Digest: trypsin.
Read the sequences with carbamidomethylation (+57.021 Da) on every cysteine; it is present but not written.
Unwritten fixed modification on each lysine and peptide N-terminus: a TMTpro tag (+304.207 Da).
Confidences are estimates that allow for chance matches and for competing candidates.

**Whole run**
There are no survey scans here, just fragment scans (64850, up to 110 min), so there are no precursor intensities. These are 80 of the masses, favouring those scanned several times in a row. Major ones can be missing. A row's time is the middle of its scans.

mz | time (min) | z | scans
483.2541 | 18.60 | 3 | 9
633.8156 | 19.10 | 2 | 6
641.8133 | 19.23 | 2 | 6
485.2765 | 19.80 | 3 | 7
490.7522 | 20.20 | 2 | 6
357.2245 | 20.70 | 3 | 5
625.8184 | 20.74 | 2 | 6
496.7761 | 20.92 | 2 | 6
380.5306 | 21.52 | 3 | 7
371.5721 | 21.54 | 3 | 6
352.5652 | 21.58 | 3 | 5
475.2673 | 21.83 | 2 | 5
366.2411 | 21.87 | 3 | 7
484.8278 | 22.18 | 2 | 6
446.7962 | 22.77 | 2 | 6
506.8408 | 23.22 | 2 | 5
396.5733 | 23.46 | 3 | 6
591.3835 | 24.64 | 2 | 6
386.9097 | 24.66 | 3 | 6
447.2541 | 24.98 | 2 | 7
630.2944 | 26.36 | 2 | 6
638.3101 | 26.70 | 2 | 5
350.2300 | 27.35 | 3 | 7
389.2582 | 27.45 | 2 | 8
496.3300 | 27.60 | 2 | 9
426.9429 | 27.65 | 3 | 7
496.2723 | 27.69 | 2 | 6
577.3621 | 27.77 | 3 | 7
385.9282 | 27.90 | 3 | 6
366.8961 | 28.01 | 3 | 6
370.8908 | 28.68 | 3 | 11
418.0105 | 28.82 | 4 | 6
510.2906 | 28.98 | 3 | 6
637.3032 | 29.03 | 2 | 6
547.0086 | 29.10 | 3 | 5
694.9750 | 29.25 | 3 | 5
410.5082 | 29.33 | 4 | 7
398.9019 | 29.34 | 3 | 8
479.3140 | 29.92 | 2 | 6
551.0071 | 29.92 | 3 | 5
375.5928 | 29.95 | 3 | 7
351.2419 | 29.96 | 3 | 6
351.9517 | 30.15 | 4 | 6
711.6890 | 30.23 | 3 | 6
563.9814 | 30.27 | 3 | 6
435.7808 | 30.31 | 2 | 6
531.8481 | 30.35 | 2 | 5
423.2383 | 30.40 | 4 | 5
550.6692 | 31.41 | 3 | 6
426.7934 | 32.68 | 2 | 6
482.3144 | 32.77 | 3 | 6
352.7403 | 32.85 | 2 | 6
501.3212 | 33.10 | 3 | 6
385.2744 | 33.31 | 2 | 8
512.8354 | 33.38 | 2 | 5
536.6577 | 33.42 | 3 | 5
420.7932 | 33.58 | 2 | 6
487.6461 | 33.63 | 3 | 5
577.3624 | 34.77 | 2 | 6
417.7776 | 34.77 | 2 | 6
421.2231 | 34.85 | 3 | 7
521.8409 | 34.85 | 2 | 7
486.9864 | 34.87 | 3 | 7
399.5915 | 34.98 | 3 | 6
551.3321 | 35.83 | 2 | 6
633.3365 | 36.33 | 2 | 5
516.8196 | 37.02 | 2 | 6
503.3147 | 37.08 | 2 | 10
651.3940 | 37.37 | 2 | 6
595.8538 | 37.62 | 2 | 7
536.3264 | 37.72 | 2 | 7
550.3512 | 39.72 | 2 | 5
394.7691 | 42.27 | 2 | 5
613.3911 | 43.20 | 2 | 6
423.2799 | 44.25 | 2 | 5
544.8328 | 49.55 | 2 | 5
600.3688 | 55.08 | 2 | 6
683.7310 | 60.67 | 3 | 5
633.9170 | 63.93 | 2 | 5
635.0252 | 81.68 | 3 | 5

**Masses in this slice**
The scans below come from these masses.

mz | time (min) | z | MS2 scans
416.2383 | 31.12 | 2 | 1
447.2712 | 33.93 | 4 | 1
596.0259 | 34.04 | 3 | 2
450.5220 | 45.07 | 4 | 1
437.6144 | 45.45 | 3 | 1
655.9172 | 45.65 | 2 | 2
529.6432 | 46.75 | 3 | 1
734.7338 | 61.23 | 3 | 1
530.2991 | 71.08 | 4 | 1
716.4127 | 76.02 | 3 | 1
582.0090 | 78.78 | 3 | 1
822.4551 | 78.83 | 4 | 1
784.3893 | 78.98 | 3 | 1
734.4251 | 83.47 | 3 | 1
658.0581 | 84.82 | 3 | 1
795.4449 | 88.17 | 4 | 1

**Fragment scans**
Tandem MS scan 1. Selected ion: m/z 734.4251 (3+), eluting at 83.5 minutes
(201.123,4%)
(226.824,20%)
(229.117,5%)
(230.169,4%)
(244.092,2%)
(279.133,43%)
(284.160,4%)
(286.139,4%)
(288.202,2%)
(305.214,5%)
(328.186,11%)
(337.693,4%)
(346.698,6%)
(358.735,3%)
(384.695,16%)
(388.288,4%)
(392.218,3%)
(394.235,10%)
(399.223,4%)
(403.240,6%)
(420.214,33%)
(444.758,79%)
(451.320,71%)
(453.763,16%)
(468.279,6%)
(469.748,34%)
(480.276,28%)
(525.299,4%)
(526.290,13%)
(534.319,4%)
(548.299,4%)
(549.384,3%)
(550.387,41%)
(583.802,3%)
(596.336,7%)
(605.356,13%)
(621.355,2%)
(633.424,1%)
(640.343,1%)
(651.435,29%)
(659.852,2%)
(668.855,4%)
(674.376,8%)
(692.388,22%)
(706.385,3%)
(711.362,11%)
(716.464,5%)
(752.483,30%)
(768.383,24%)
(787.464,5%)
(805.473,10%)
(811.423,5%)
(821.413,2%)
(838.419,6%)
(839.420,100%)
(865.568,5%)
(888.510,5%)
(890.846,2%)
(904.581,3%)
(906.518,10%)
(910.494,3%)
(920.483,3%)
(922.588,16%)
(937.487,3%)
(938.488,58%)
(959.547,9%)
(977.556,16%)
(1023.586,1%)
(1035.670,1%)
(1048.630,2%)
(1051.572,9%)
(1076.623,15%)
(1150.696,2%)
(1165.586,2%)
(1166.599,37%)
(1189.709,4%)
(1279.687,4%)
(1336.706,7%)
Fragment ions:
451.320 → y1 +K
550.387 → y2 +V
651.435 → y3 +T
752.483 → y4 +T
865.568 → y5 +L
922.588 → y6 +G
1035.670 → y7 +I
1150.696 → y8 +D
468.279 → b1 +Y
525.299 → b2 +G
596.336 → b3 +A
711.362 → b4 +D
768.383 → b5 +G
839.420 → b6 +A
938.488 → b7 +V
1051.572 → b8 +I
1166.599 → b9 +D
1279.687 → b10 +I
1336.706 → b11 +G
633.424 → y3-H2O
904.581 → y6-H2O
821.413 → b6-H2O
920.483 → b7-H2O
811.423 → a6
910.494 → a7
201.123 → internal TV
229.117 → internal ID
244.092 → internal GAD
286.139 → internal DIG
328.186 → internal VID
399.223 → internal AVID
305.214 → tag ion
Assignment: YGADGAVIDIGLTTVK
Est. probability: 0.99
Could also be: none

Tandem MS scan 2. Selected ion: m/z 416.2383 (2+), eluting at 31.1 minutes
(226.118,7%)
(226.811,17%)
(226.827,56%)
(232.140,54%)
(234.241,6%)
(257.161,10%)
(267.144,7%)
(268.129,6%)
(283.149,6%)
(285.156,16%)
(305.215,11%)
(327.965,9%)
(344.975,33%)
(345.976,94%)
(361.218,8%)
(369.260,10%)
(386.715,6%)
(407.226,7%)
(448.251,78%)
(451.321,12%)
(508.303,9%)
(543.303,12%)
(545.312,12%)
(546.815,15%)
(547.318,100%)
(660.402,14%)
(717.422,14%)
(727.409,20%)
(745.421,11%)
Fragment ions: nothing assigned
Assignment: unassigned

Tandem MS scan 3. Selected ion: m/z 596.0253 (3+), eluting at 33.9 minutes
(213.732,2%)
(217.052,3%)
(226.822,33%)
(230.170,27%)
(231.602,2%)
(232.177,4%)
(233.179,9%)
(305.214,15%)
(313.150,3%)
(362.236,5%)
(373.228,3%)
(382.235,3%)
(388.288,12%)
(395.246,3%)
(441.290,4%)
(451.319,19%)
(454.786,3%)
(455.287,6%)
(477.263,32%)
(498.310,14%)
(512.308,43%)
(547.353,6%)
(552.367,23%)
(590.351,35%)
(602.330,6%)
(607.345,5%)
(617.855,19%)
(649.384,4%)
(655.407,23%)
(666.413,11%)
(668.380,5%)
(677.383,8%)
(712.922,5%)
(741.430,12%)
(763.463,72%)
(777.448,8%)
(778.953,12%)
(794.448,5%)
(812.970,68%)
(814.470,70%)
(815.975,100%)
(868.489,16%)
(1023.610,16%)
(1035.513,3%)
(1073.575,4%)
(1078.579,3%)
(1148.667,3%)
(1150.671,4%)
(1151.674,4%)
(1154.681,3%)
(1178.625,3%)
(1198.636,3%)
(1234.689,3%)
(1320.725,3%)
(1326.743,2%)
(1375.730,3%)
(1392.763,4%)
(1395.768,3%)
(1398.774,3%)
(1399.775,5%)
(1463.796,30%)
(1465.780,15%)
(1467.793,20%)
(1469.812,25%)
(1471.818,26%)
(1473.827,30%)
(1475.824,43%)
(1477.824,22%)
Fragment ions:
451.319 → y1 +K
552.367 → y2 +T
666.413 → y3 +N
763.463 → y4 +P
382.235 → y4++
655.407 → y6++ +KN
712.922 → y7++ +D
362.236 → b1 +G
477.263 → b2 +D
455.287 → b3++ +K
1023.610 → b4 +N
512.308 → b4++
617.855 → b6++ +PN
668.380 → b7++ +T
649.384 → y3-NH3
373.228 → y4-H2O++
590.351 → prec-NH3+++
313.150 → internal PNT
305.214 → tag ion
Assignment: GDKNPNTK
Est. probability: 0.99
Could also be: none

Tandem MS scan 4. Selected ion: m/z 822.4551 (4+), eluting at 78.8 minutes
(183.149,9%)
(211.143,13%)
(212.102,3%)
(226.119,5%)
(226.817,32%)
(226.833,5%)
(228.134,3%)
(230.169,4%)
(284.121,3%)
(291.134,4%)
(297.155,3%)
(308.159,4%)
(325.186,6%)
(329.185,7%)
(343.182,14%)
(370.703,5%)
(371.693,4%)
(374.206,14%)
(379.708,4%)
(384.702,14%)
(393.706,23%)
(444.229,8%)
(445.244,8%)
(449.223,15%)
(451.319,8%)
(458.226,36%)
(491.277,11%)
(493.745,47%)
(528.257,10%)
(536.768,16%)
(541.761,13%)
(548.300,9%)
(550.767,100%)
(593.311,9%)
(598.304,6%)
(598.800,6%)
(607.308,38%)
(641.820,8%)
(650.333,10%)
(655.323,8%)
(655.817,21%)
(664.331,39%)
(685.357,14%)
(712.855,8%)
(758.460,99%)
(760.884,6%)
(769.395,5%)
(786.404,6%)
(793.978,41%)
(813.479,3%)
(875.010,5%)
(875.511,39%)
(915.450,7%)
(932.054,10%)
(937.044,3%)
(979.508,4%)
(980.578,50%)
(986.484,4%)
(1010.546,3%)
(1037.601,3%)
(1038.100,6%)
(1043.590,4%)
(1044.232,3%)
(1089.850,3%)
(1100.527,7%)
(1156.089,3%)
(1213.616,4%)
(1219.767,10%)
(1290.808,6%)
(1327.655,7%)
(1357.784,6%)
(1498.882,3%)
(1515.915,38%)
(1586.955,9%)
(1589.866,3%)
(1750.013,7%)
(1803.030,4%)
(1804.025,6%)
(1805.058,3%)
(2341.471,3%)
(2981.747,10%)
Fragment ions:
1219.767 → y8
1290.808 → y9 +A
1515.915 → y11 +PQ
758.460 → y11++
1586.955 → y12 +A
793.978 → y12++
1750.013 → y13 +Y
875.511 → y13++
932.054 → y14++ +L
980.578 → y15++ +P
1037.601 → y16++ +N
491.277 → b2 +AD
548.300 → b3 +G
685.357 → b4 +H
343.182 → b4++
786.404 → b5 +T
393.706 → b5++
915.450 → b6 +E
458.226 → b6++
986.484 → b7 +A
493.745 → b7++
1100.527 → b8 +N
550.767 → b8++
1213.616 → b9 +L
607.308 → b9++
1327.655 → b10 +N
664.331 → b10++
712.855 → b11++ +P
769.395 → b12++ +L
1498.882 → y11-NH3
384.702 → b5-H2O++
449.223 → b6-H2O++
541.761 → b8-H2O++
598.304 → b9-H2O++
598.800 → b9-NH3++
655.323 → b10-H2O++
655.817 → b10-NH3++
760.884 → b12-NH3++
183.149 → internal PL-CO
211.143 → internal PL
212.102 → internal NP
226.119 → internal PQ
228.134 → internal NL
297.155 → internal APQ
325.186 → internal LNP
374.206 → internal PLY
445.244 → internal PLYA
1038.100 → y16++ iso1
Assignment: ADGHTEANLNPLYAPQAGELLSLKR
Est. probability: 0.99
Could also be: none

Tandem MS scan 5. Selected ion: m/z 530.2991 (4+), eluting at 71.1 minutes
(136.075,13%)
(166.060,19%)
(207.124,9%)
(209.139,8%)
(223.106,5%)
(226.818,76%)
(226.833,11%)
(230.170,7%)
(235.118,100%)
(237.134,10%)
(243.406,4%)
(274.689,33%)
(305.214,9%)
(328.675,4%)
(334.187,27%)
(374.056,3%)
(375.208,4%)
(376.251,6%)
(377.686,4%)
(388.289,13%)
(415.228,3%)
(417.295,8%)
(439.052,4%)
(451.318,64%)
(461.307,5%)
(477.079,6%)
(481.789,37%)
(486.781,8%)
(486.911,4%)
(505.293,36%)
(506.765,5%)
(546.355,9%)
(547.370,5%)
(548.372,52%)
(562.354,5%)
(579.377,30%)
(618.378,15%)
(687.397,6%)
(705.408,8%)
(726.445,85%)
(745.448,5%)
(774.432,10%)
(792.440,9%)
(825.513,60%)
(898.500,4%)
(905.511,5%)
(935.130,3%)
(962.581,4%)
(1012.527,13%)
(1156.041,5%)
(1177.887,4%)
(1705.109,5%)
Fragment ions:
451.318 → y1 +K
548.372 → y2 +P
274.689 → y2++
376.251 → b1 +A
505.293 → b2 +E
618.378 → b3 +I
705.408 → b4 +S
792.440 → b5 +S
1012.527 → b7 +YG
687.397 → b4-H2O
774.432 → b5-H2O
136.075 → Y immonium
305.214 → tag ion
Assignment: AEISSYGVQMTVPK
Est. probability: 0.99
Could also be: none

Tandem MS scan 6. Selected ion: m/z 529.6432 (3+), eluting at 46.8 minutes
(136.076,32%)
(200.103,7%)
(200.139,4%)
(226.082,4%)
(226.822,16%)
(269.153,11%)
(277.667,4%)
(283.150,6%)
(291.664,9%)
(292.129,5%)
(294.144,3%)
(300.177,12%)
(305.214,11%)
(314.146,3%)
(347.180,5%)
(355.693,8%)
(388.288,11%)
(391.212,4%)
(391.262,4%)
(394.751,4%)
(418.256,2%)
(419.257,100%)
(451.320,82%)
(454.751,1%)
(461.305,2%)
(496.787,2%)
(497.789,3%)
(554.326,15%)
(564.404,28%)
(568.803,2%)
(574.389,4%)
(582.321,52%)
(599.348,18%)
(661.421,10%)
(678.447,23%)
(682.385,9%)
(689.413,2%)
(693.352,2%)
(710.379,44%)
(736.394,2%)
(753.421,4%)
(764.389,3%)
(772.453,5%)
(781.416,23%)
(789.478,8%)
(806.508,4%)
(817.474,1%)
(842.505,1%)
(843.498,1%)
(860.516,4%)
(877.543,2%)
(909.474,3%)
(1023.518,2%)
Fragment ions:
451.320 → y1 +K
564.404 → y2 +L
678.447 → y3 +N
806.508 → y4 +Q
877.543 → y5 +A
419.257 → b1 +N
582.321 → b2 +Y
710.379 → b3 +Q
781.416 → b4 +A
909.474 → b5 +Q
1023.518 → b6 +N
661.421 → y3-NH3
789.478 → y4-NH3
860.516 → y5-NH3
693.352 → b3-NH3
764.389 → b4-NH3
391.262 → a1
554.326 → a2
682.385 → a3
753.421 → a4
200.103 → internal QA
292.129 → internal YQ
314.146 → internal AQN
136.076 → Y immonium
305.214 → tag ion
Assignment: NYQAQNLK
Est. probability: 0.99
Could also be: none

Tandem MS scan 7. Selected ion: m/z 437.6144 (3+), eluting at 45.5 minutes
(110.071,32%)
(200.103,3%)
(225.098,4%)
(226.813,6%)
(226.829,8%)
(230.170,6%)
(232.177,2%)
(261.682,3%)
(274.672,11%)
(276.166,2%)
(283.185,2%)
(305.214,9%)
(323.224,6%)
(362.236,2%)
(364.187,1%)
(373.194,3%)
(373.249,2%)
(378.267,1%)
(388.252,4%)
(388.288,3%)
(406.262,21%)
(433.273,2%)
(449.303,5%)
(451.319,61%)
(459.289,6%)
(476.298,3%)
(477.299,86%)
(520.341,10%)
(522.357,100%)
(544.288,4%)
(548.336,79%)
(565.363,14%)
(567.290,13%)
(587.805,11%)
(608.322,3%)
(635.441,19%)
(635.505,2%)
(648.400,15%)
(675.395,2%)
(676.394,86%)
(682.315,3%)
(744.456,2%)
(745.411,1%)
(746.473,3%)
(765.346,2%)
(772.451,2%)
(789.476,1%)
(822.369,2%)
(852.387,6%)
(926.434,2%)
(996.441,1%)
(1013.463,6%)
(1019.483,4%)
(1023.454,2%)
Fragment ions:
451.319 → y1 +K
522.357 → y2 +A
261.682 → y2++
635.441 → y3 +I
406.262 → b1 +T
477.299 → b2 +A
548.336 → b3 +A
676.394 → b4 +Q
789.476 → b5 +I
746.473 → y4-NH3
459.289 → b2-H2O
772.451 → b5-NH3
378.267 → a1
449.303 → a2
520.341 → a3
648.400 → a4
200.103 → internal AQ
305.214 → tag ion
Assignment: TAAQIAK
Est. probability: 0.98
Could also be: none

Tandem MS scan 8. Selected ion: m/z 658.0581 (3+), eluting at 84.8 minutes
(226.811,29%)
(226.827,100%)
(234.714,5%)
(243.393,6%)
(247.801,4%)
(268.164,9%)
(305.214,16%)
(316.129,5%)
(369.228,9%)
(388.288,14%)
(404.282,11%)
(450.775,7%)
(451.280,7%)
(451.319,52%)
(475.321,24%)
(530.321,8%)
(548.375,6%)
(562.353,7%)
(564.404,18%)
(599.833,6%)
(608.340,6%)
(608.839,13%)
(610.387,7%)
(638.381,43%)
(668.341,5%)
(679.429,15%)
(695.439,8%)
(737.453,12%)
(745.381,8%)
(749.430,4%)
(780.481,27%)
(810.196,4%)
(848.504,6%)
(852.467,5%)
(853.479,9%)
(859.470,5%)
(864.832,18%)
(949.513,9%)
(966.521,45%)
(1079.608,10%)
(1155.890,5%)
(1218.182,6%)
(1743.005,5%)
Fragment ions:
451.319 → y1 +K
564.404 → y2 +L
679.429 → y3 +D
780.481 → y4 +T
749.430 → y11++
404.282 → b1 +V
475.321 → b2 +A
638.381 → b3 +Y
737.453 → b4 +V
852.467 → b5 +D
966.521 → b7 +GG
1079.608 → b8 +I
610.387 → a3
305.214 → tag ion
Assignment: VAYVDGGILTDLK
Est. probability: 0.99
Could also be: none

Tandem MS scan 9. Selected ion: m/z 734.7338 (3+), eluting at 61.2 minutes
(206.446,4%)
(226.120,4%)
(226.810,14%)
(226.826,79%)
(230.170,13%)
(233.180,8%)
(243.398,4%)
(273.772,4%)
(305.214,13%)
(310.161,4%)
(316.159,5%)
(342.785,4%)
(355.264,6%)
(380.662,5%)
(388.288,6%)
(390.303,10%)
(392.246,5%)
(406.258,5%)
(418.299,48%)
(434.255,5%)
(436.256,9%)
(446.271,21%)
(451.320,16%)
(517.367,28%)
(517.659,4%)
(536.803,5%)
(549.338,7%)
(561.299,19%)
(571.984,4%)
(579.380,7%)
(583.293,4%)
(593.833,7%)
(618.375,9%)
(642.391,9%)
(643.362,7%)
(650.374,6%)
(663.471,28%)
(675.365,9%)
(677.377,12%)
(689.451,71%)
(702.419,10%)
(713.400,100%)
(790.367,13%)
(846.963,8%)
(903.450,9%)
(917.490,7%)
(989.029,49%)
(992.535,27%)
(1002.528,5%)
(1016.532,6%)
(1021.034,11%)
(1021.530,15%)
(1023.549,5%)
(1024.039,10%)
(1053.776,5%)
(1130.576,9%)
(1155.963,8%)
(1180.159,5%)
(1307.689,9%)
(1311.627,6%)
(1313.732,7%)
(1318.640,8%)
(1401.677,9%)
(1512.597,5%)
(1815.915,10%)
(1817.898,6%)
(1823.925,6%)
Fragment ions:
446.271 → y4
561.299 → y5 +D
790.367 → y7 +ND
903.450 → y8 +I
1016.532 → y9 +I
1130.576 → y10 +N
1318.640 → y12 +GM
536.803 → b4++
593.833 → b5++ +N
650.374 → b6++ +I
316.159 → y3-NH3
1401.677 → y13-CH4SO
713.400 → prec-CH4SO+++
305.214 → tag ion
Assignment: KM(ox)GMNIINDDITGR
Est. probability: 0.80
Could also be: KMGM(ox)NIINDDITGR [0.10]
The doubt is over which residue is modified.

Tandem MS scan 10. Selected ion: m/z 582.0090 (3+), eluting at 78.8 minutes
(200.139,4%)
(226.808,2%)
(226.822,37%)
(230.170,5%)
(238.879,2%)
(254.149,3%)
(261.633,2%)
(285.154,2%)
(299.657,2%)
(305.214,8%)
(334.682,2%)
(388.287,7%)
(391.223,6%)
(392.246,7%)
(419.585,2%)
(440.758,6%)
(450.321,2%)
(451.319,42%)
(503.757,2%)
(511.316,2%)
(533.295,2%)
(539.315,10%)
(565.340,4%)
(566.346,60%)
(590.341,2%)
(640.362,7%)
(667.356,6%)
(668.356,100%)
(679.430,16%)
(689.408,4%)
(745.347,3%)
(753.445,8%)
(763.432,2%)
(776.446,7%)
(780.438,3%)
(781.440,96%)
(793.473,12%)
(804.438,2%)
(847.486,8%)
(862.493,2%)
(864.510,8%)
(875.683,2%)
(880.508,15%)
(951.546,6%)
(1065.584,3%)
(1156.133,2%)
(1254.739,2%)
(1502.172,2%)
Fragment ions:
451.319 → y1 +K
566.346 → y2 +D
679.430 → y3 +L
793.473 → y4 +N
864.510 → y5 +A
392.246 → b1 +S
539.315 → b2 +F
668.356 → b3 +E
781.440 → b4 +I
880.508 → b5 +V
951.546 → b6 +A
1065.584 → b7 +N
776.446 → y4-NH3
847.486 → y5-NH3
763.432 → b4-H2O
862.493 → b5-H2O
511.316 → a2
640.362 → a3
753.445 → a4
285.154 → internal VAN
305.214 → tag ion
Assignment: SFEIVANLDK
Est. probability: 0.99
Could also be: none

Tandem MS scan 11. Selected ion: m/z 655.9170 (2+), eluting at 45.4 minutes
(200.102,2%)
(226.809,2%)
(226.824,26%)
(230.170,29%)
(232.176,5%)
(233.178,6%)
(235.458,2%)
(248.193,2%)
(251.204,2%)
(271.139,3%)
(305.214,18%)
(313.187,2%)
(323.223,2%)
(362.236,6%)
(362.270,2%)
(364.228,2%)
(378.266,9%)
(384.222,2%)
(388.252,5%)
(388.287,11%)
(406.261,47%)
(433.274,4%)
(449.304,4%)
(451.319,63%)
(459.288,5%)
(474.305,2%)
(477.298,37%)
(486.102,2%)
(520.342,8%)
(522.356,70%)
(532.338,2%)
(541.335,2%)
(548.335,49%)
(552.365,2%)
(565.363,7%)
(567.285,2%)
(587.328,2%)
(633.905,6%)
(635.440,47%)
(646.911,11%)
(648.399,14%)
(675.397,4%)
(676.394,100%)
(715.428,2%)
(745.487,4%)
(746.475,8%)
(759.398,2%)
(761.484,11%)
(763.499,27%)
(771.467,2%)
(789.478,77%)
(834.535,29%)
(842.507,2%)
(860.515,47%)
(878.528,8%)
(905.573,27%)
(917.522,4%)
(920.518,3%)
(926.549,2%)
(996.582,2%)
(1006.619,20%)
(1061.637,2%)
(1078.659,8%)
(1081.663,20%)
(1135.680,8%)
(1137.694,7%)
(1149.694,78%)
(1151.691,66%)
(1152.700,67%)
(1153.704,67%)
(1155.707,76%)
Same neutral mass as scan 7, at another charge and at about the same time. The peaks in common include scan 7's b1, b2, b3, b4, b5, y1, y2 and y3.
Fragment ions:
451.319 → y1 +K
522.356 → y2 +A
635.440 → y3 +I
763.499 → y4 +Q
834.535 → y5 +A
905.573 → y6 +A
406.261 → b1 +T
477.298 → b2 +A
548.335 → b3 +A
676.394 → b4 +Q
789.478 → b5 +I
860.515 → b6 +A
745.487 → y4-H2O
746.475 → y4-NH3
459.288 → b2-H2O
771.467 → b5-H2O
842.507 → b6-H2O
378.266 → a1
449.304 → a2
520.342 → a3
648.399 → a4
761.484 → a5
646.911 → prec-H2O++
200.102 → internal AQ
271.139 → internal AAQ
313.187 → internal AQI
384.222 → internal AAQI
305.214 → tag ion
Assignment: TAAQIAK
Est. probability: 0.98
Could also be: none

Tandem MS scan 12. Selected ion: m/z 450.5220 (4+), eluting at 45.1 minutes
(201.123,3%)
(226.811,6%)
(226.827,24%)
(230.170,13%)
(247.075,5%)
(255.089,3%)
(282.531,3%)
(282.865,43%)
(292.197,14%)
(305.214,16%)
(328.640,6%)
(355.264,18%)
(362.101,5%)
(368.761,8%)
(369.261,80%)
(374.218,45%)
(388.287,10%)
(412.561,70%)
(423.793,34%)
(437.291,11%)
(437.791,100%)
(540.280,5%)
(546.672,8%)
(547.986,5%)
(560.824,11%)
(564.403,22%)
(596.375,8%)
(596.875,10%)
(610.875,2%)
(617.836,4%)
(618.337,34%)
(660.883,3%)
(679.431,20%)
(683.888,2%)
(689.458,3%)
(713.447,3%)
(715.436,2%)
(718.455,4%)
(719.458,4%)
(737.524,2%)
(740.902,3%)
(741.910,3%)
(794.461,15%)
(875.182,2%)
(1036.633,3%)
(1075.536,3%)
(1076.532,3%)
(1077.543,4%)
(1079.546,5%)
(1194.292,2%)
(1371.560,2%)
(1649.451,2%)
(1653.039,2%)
Fragment ions:
564.403 → y2 +LK
679.431 → y3 +D
794.461 → y4 +D
369.261 → b1++ +K
437.791 → b2++ +H
292.197 → b2+++
560.824 → b4++ +MD
374.218 → b4+++
618.337 → b5++ +D
412.561 → b5+++
247.075 → internal MD
362.101 → internal MDD
305.214 → tag ion
Assignment: KHMDDLK
Est. probability: 0.99
Could also be: none

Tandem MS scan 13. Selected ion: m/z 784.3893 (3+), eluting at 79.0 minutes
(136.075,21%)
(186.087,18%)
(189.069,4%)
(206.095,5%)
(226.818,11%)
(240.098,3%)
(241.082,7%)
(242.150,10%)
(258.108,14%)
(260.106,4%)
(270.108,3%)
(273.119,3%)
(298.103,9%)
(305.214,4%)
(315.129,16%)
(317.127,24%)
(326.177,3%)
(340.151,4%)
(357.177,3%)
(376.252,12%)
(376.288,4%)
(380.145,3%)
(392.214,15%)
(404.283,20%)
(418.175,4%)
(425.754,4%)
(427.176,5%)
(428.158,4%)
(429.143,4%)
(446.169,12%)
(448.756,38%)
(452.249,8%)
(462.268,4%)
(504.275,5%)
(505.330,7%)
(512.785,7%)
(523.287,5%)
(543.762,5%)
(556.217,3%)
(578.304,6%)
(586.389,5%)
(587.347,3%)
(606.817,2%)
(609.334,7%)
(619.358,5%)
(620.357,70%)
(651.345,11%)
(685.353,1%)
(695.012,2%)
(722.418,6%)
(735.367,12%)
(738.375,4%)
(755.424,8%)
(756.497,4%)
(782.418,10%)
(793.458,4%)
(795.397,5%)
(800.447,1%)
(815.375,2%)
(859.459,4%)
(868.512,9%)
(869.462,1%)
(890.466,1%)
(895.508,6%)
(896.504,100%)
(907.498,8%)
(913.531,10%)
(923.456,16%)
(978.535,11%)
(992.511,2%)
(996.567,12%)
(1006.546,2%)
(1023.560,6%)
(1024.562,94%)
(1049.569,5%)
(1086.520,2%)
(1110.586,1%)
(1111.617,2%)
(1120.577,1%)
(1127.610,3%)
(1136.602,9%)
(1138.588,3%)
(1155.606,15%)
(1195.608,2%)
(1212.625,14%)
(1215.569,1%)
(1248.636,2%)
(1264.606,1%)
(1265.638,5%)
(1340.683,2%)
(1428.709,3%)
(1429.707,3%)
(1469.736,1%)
Fragment ions:
462.268 → y4
609.334 → y5 +F
722.418 → y6 +L
793.458 → y7 +A
907.498 → y8 +N
978.535 → y9 +A
1049.569 → y10 +A
1136.602 → y11 +S
1265.638 → y12 +E
1428.709 → y13 +Y
452.249 → b1 +M(ox)
523.287 → b2 +A
651.345 → b3 +Q
738.375 → b4 +S
795.397 → b5 +G
923.456 → b6 +Q
1086.520 → b7 +Y
1215.569 → b8 +E
890.466 → y8-NH3
587.347 → b3-CH4SO
859.459 → b6-CH4SO
136.075 → Y immonium
305.214 → tag ion
1429.707 → y13 iso1
Assignment: M(ox)AQSGQYESAANALFSLSR
Est. probability: 0.99
Could also be: none

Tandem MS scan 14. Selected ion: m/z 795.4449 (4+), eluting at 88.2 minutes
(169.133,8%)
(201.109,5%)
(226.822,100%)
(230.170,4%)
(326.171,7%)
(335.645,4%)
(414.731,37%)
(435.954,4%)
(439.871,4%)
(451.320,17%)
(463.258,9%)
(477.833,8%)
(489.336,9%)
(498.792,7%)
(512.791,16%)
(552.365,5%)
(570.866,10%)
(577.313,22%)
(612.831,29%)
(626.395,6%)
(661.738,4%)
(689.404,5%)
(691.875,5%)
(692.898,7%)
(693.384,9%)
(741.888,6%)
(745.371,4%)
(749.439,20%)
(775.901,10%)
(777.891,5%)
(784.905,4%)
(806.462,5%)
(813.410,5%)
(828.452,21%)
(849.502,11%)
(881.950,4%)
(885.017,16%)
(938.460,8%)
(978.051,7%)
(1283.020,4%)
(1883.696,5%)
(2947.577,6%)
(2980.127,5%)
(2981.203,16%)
Fragment ions:
451.320 → y1 +K
477.833 → y3++ +KA
570.866 → y5++ +AD
692.898 → y7++ +ED
749.439 → y8++ +I
849.502 → y10++ +SI
885.017 → y11++ +A
978.051 → y12++ +W
489.336 → b2 +AL
626.395 → b3 +H
828.452 → b5 +SD
414.731 → b5++
463.258 → b6++ +P
512.791 → b7++ +V
577.313 → b8++ +E
612.831 → b9++ +A
784.905 → b12++ +WAS
775.901 → b12-H2O++
326.171 → internal PVE
Assignment: ALHSDPVEAWASIIEDADKAK
Est. probability: 0.99
Could also be: none

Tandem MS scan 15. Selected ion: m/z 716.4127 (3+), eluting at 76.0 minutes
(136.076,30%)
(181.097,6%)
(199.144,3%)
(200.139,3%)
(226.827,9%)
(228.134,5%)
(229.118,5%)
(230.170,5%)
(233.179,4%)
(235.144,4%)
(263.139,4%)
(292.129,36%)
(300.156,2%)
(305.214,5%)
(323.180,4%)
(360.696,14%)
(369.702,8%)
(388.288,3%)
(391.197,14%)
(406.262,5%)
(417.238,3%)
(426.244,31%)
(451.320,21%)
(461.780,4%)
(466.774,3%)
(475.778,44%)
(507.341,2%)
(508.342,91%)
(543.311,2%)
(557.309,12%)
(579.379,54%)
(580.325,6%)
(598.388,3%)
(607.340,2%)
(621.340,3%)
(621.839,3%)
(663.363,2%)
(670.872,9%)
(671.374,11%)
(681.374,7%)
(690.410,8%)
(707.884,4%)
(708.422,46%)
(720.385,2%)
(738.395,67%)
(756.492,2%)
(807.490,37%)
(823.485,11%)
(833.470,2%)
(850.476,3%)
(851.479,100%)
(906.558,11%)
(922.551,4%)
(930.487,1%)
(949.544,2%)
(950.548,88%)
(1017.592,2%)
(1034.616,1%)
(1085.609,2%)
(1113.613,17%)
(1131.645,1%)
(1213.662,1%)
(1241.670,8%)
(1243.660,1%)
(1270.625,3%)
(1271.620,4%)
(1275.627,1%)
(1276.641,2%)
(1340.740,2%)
Fragment ions:
451.320 → y1 +K
508.342 → y2 +G
579.379 → y3 +A
708.422 → y4 +E
807.490 → y5 +V
906.558 → y6 +V
1034.616 → y7 +Q
406.262 → b1 +T
580.325 → b3 +SS
681.374 → b4 +T
738.395 → b5 +G
851.479 → b6 +L
950.548 → b7 +V
1113.613 → b8 +Y
1241.670 → b9 +Q
1340.740 → b10 +V
690.410 → y4-H2O
1017.592 → y7-NH3
663.363 → b4-H2O
720.385 → b5-H2O
833.470 → b6-H2O
823.485 → a6
922.551 → a7
1085.609 → a8
199.144 → internal VV
200.139 → internal QV-CO
228.134 → internal QV
229.118 → internal VE
235.144 → internal VY-CO
263.139 → internal VY
292.129 → internal YQ
300.156 → internal VEA
391.197 → internal VYQ
136.076 → Y immonium
305.214 → tag ion
Assignment: TSSTGLVYQVVEAGK
Est. probability: 0.99
Could also be: none

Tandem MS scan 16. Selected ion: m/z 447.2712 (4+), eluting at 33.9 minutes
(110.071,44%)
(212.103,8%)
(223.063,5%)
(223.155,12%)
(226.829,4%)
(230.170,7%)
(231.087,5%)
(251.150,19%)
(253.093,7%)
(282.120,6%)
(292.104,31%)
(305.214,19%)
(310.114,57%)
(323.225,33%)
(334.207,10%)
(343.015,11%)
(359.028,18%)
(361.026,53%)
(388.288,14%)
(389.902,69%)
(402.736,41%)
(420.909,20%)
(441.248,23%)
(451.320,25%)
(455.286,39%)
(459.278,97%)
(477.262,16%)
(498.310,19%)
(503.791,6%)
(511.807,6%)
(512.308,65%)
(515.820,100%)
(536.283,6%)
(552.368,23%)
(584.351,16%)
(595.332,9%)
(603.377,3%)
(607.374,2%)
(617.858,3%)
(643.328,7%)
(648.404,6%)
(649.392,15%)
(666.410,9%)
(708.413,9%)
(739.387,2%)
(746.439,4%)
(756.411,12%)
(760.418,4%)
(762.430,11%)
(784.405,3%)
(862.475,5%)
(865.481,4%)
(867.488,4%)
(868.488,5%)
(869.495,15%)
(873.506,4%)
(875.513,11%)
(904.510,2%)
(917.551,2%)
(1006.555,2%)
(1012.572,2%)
The same neutral mass as scan 3, at another charge and at about the same time. Shared peaks include scan 3's b2, b3++, b4++, b6++, y1, y2 and y3.
Fragment ions:
451.320 → y1 +K
552.368 → y2 +T
666.410 → y3 +N
477.262 → b2 +GD
455.286 → b3++ +K
512.308 → b4++ +N
617.858 → b6++ +PN
648.404 → y3-H2O
746.439 → y4-NH3
503.791 → b4-NH3++
305.214 → tag ion
Assignment: GDKNPNTK
Est. probability: 0.99
Could also be: none

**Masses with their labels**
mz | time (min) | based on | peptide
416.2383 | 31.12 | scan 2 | no label
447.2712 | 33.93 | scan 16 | GDKNPNTK
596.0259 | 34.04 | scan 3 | GDKNPNTK
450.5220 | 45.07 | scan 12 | KHMDDLK
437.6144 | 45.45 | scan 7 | TAAQIAK
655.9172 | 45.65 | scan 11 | TAAQIAK
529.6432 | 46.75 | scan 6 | NYQAQNLK
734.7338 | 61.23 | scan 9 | KM(ox)GMNIINDDITGR (site uncertain)
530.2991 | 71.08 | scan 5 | AEISSYGVQMTVPK
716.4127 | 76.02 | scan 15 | TSSTGLVYQVVEAGK
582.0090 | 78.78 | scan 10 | SFEIVANLDK
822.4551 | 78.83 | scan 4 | ADGHTEANLNPLYAPQAGELLSLKR
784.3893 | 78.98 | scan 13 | M(ox)AQSGQYESAANALFSLSR
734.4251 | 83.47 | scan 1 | YGADGAVIDIGLTTVK
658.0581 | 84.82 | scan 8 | VAYVDGGILTDLK
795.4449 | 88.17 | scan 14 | ALHSDPVEAWASIIEDADKAK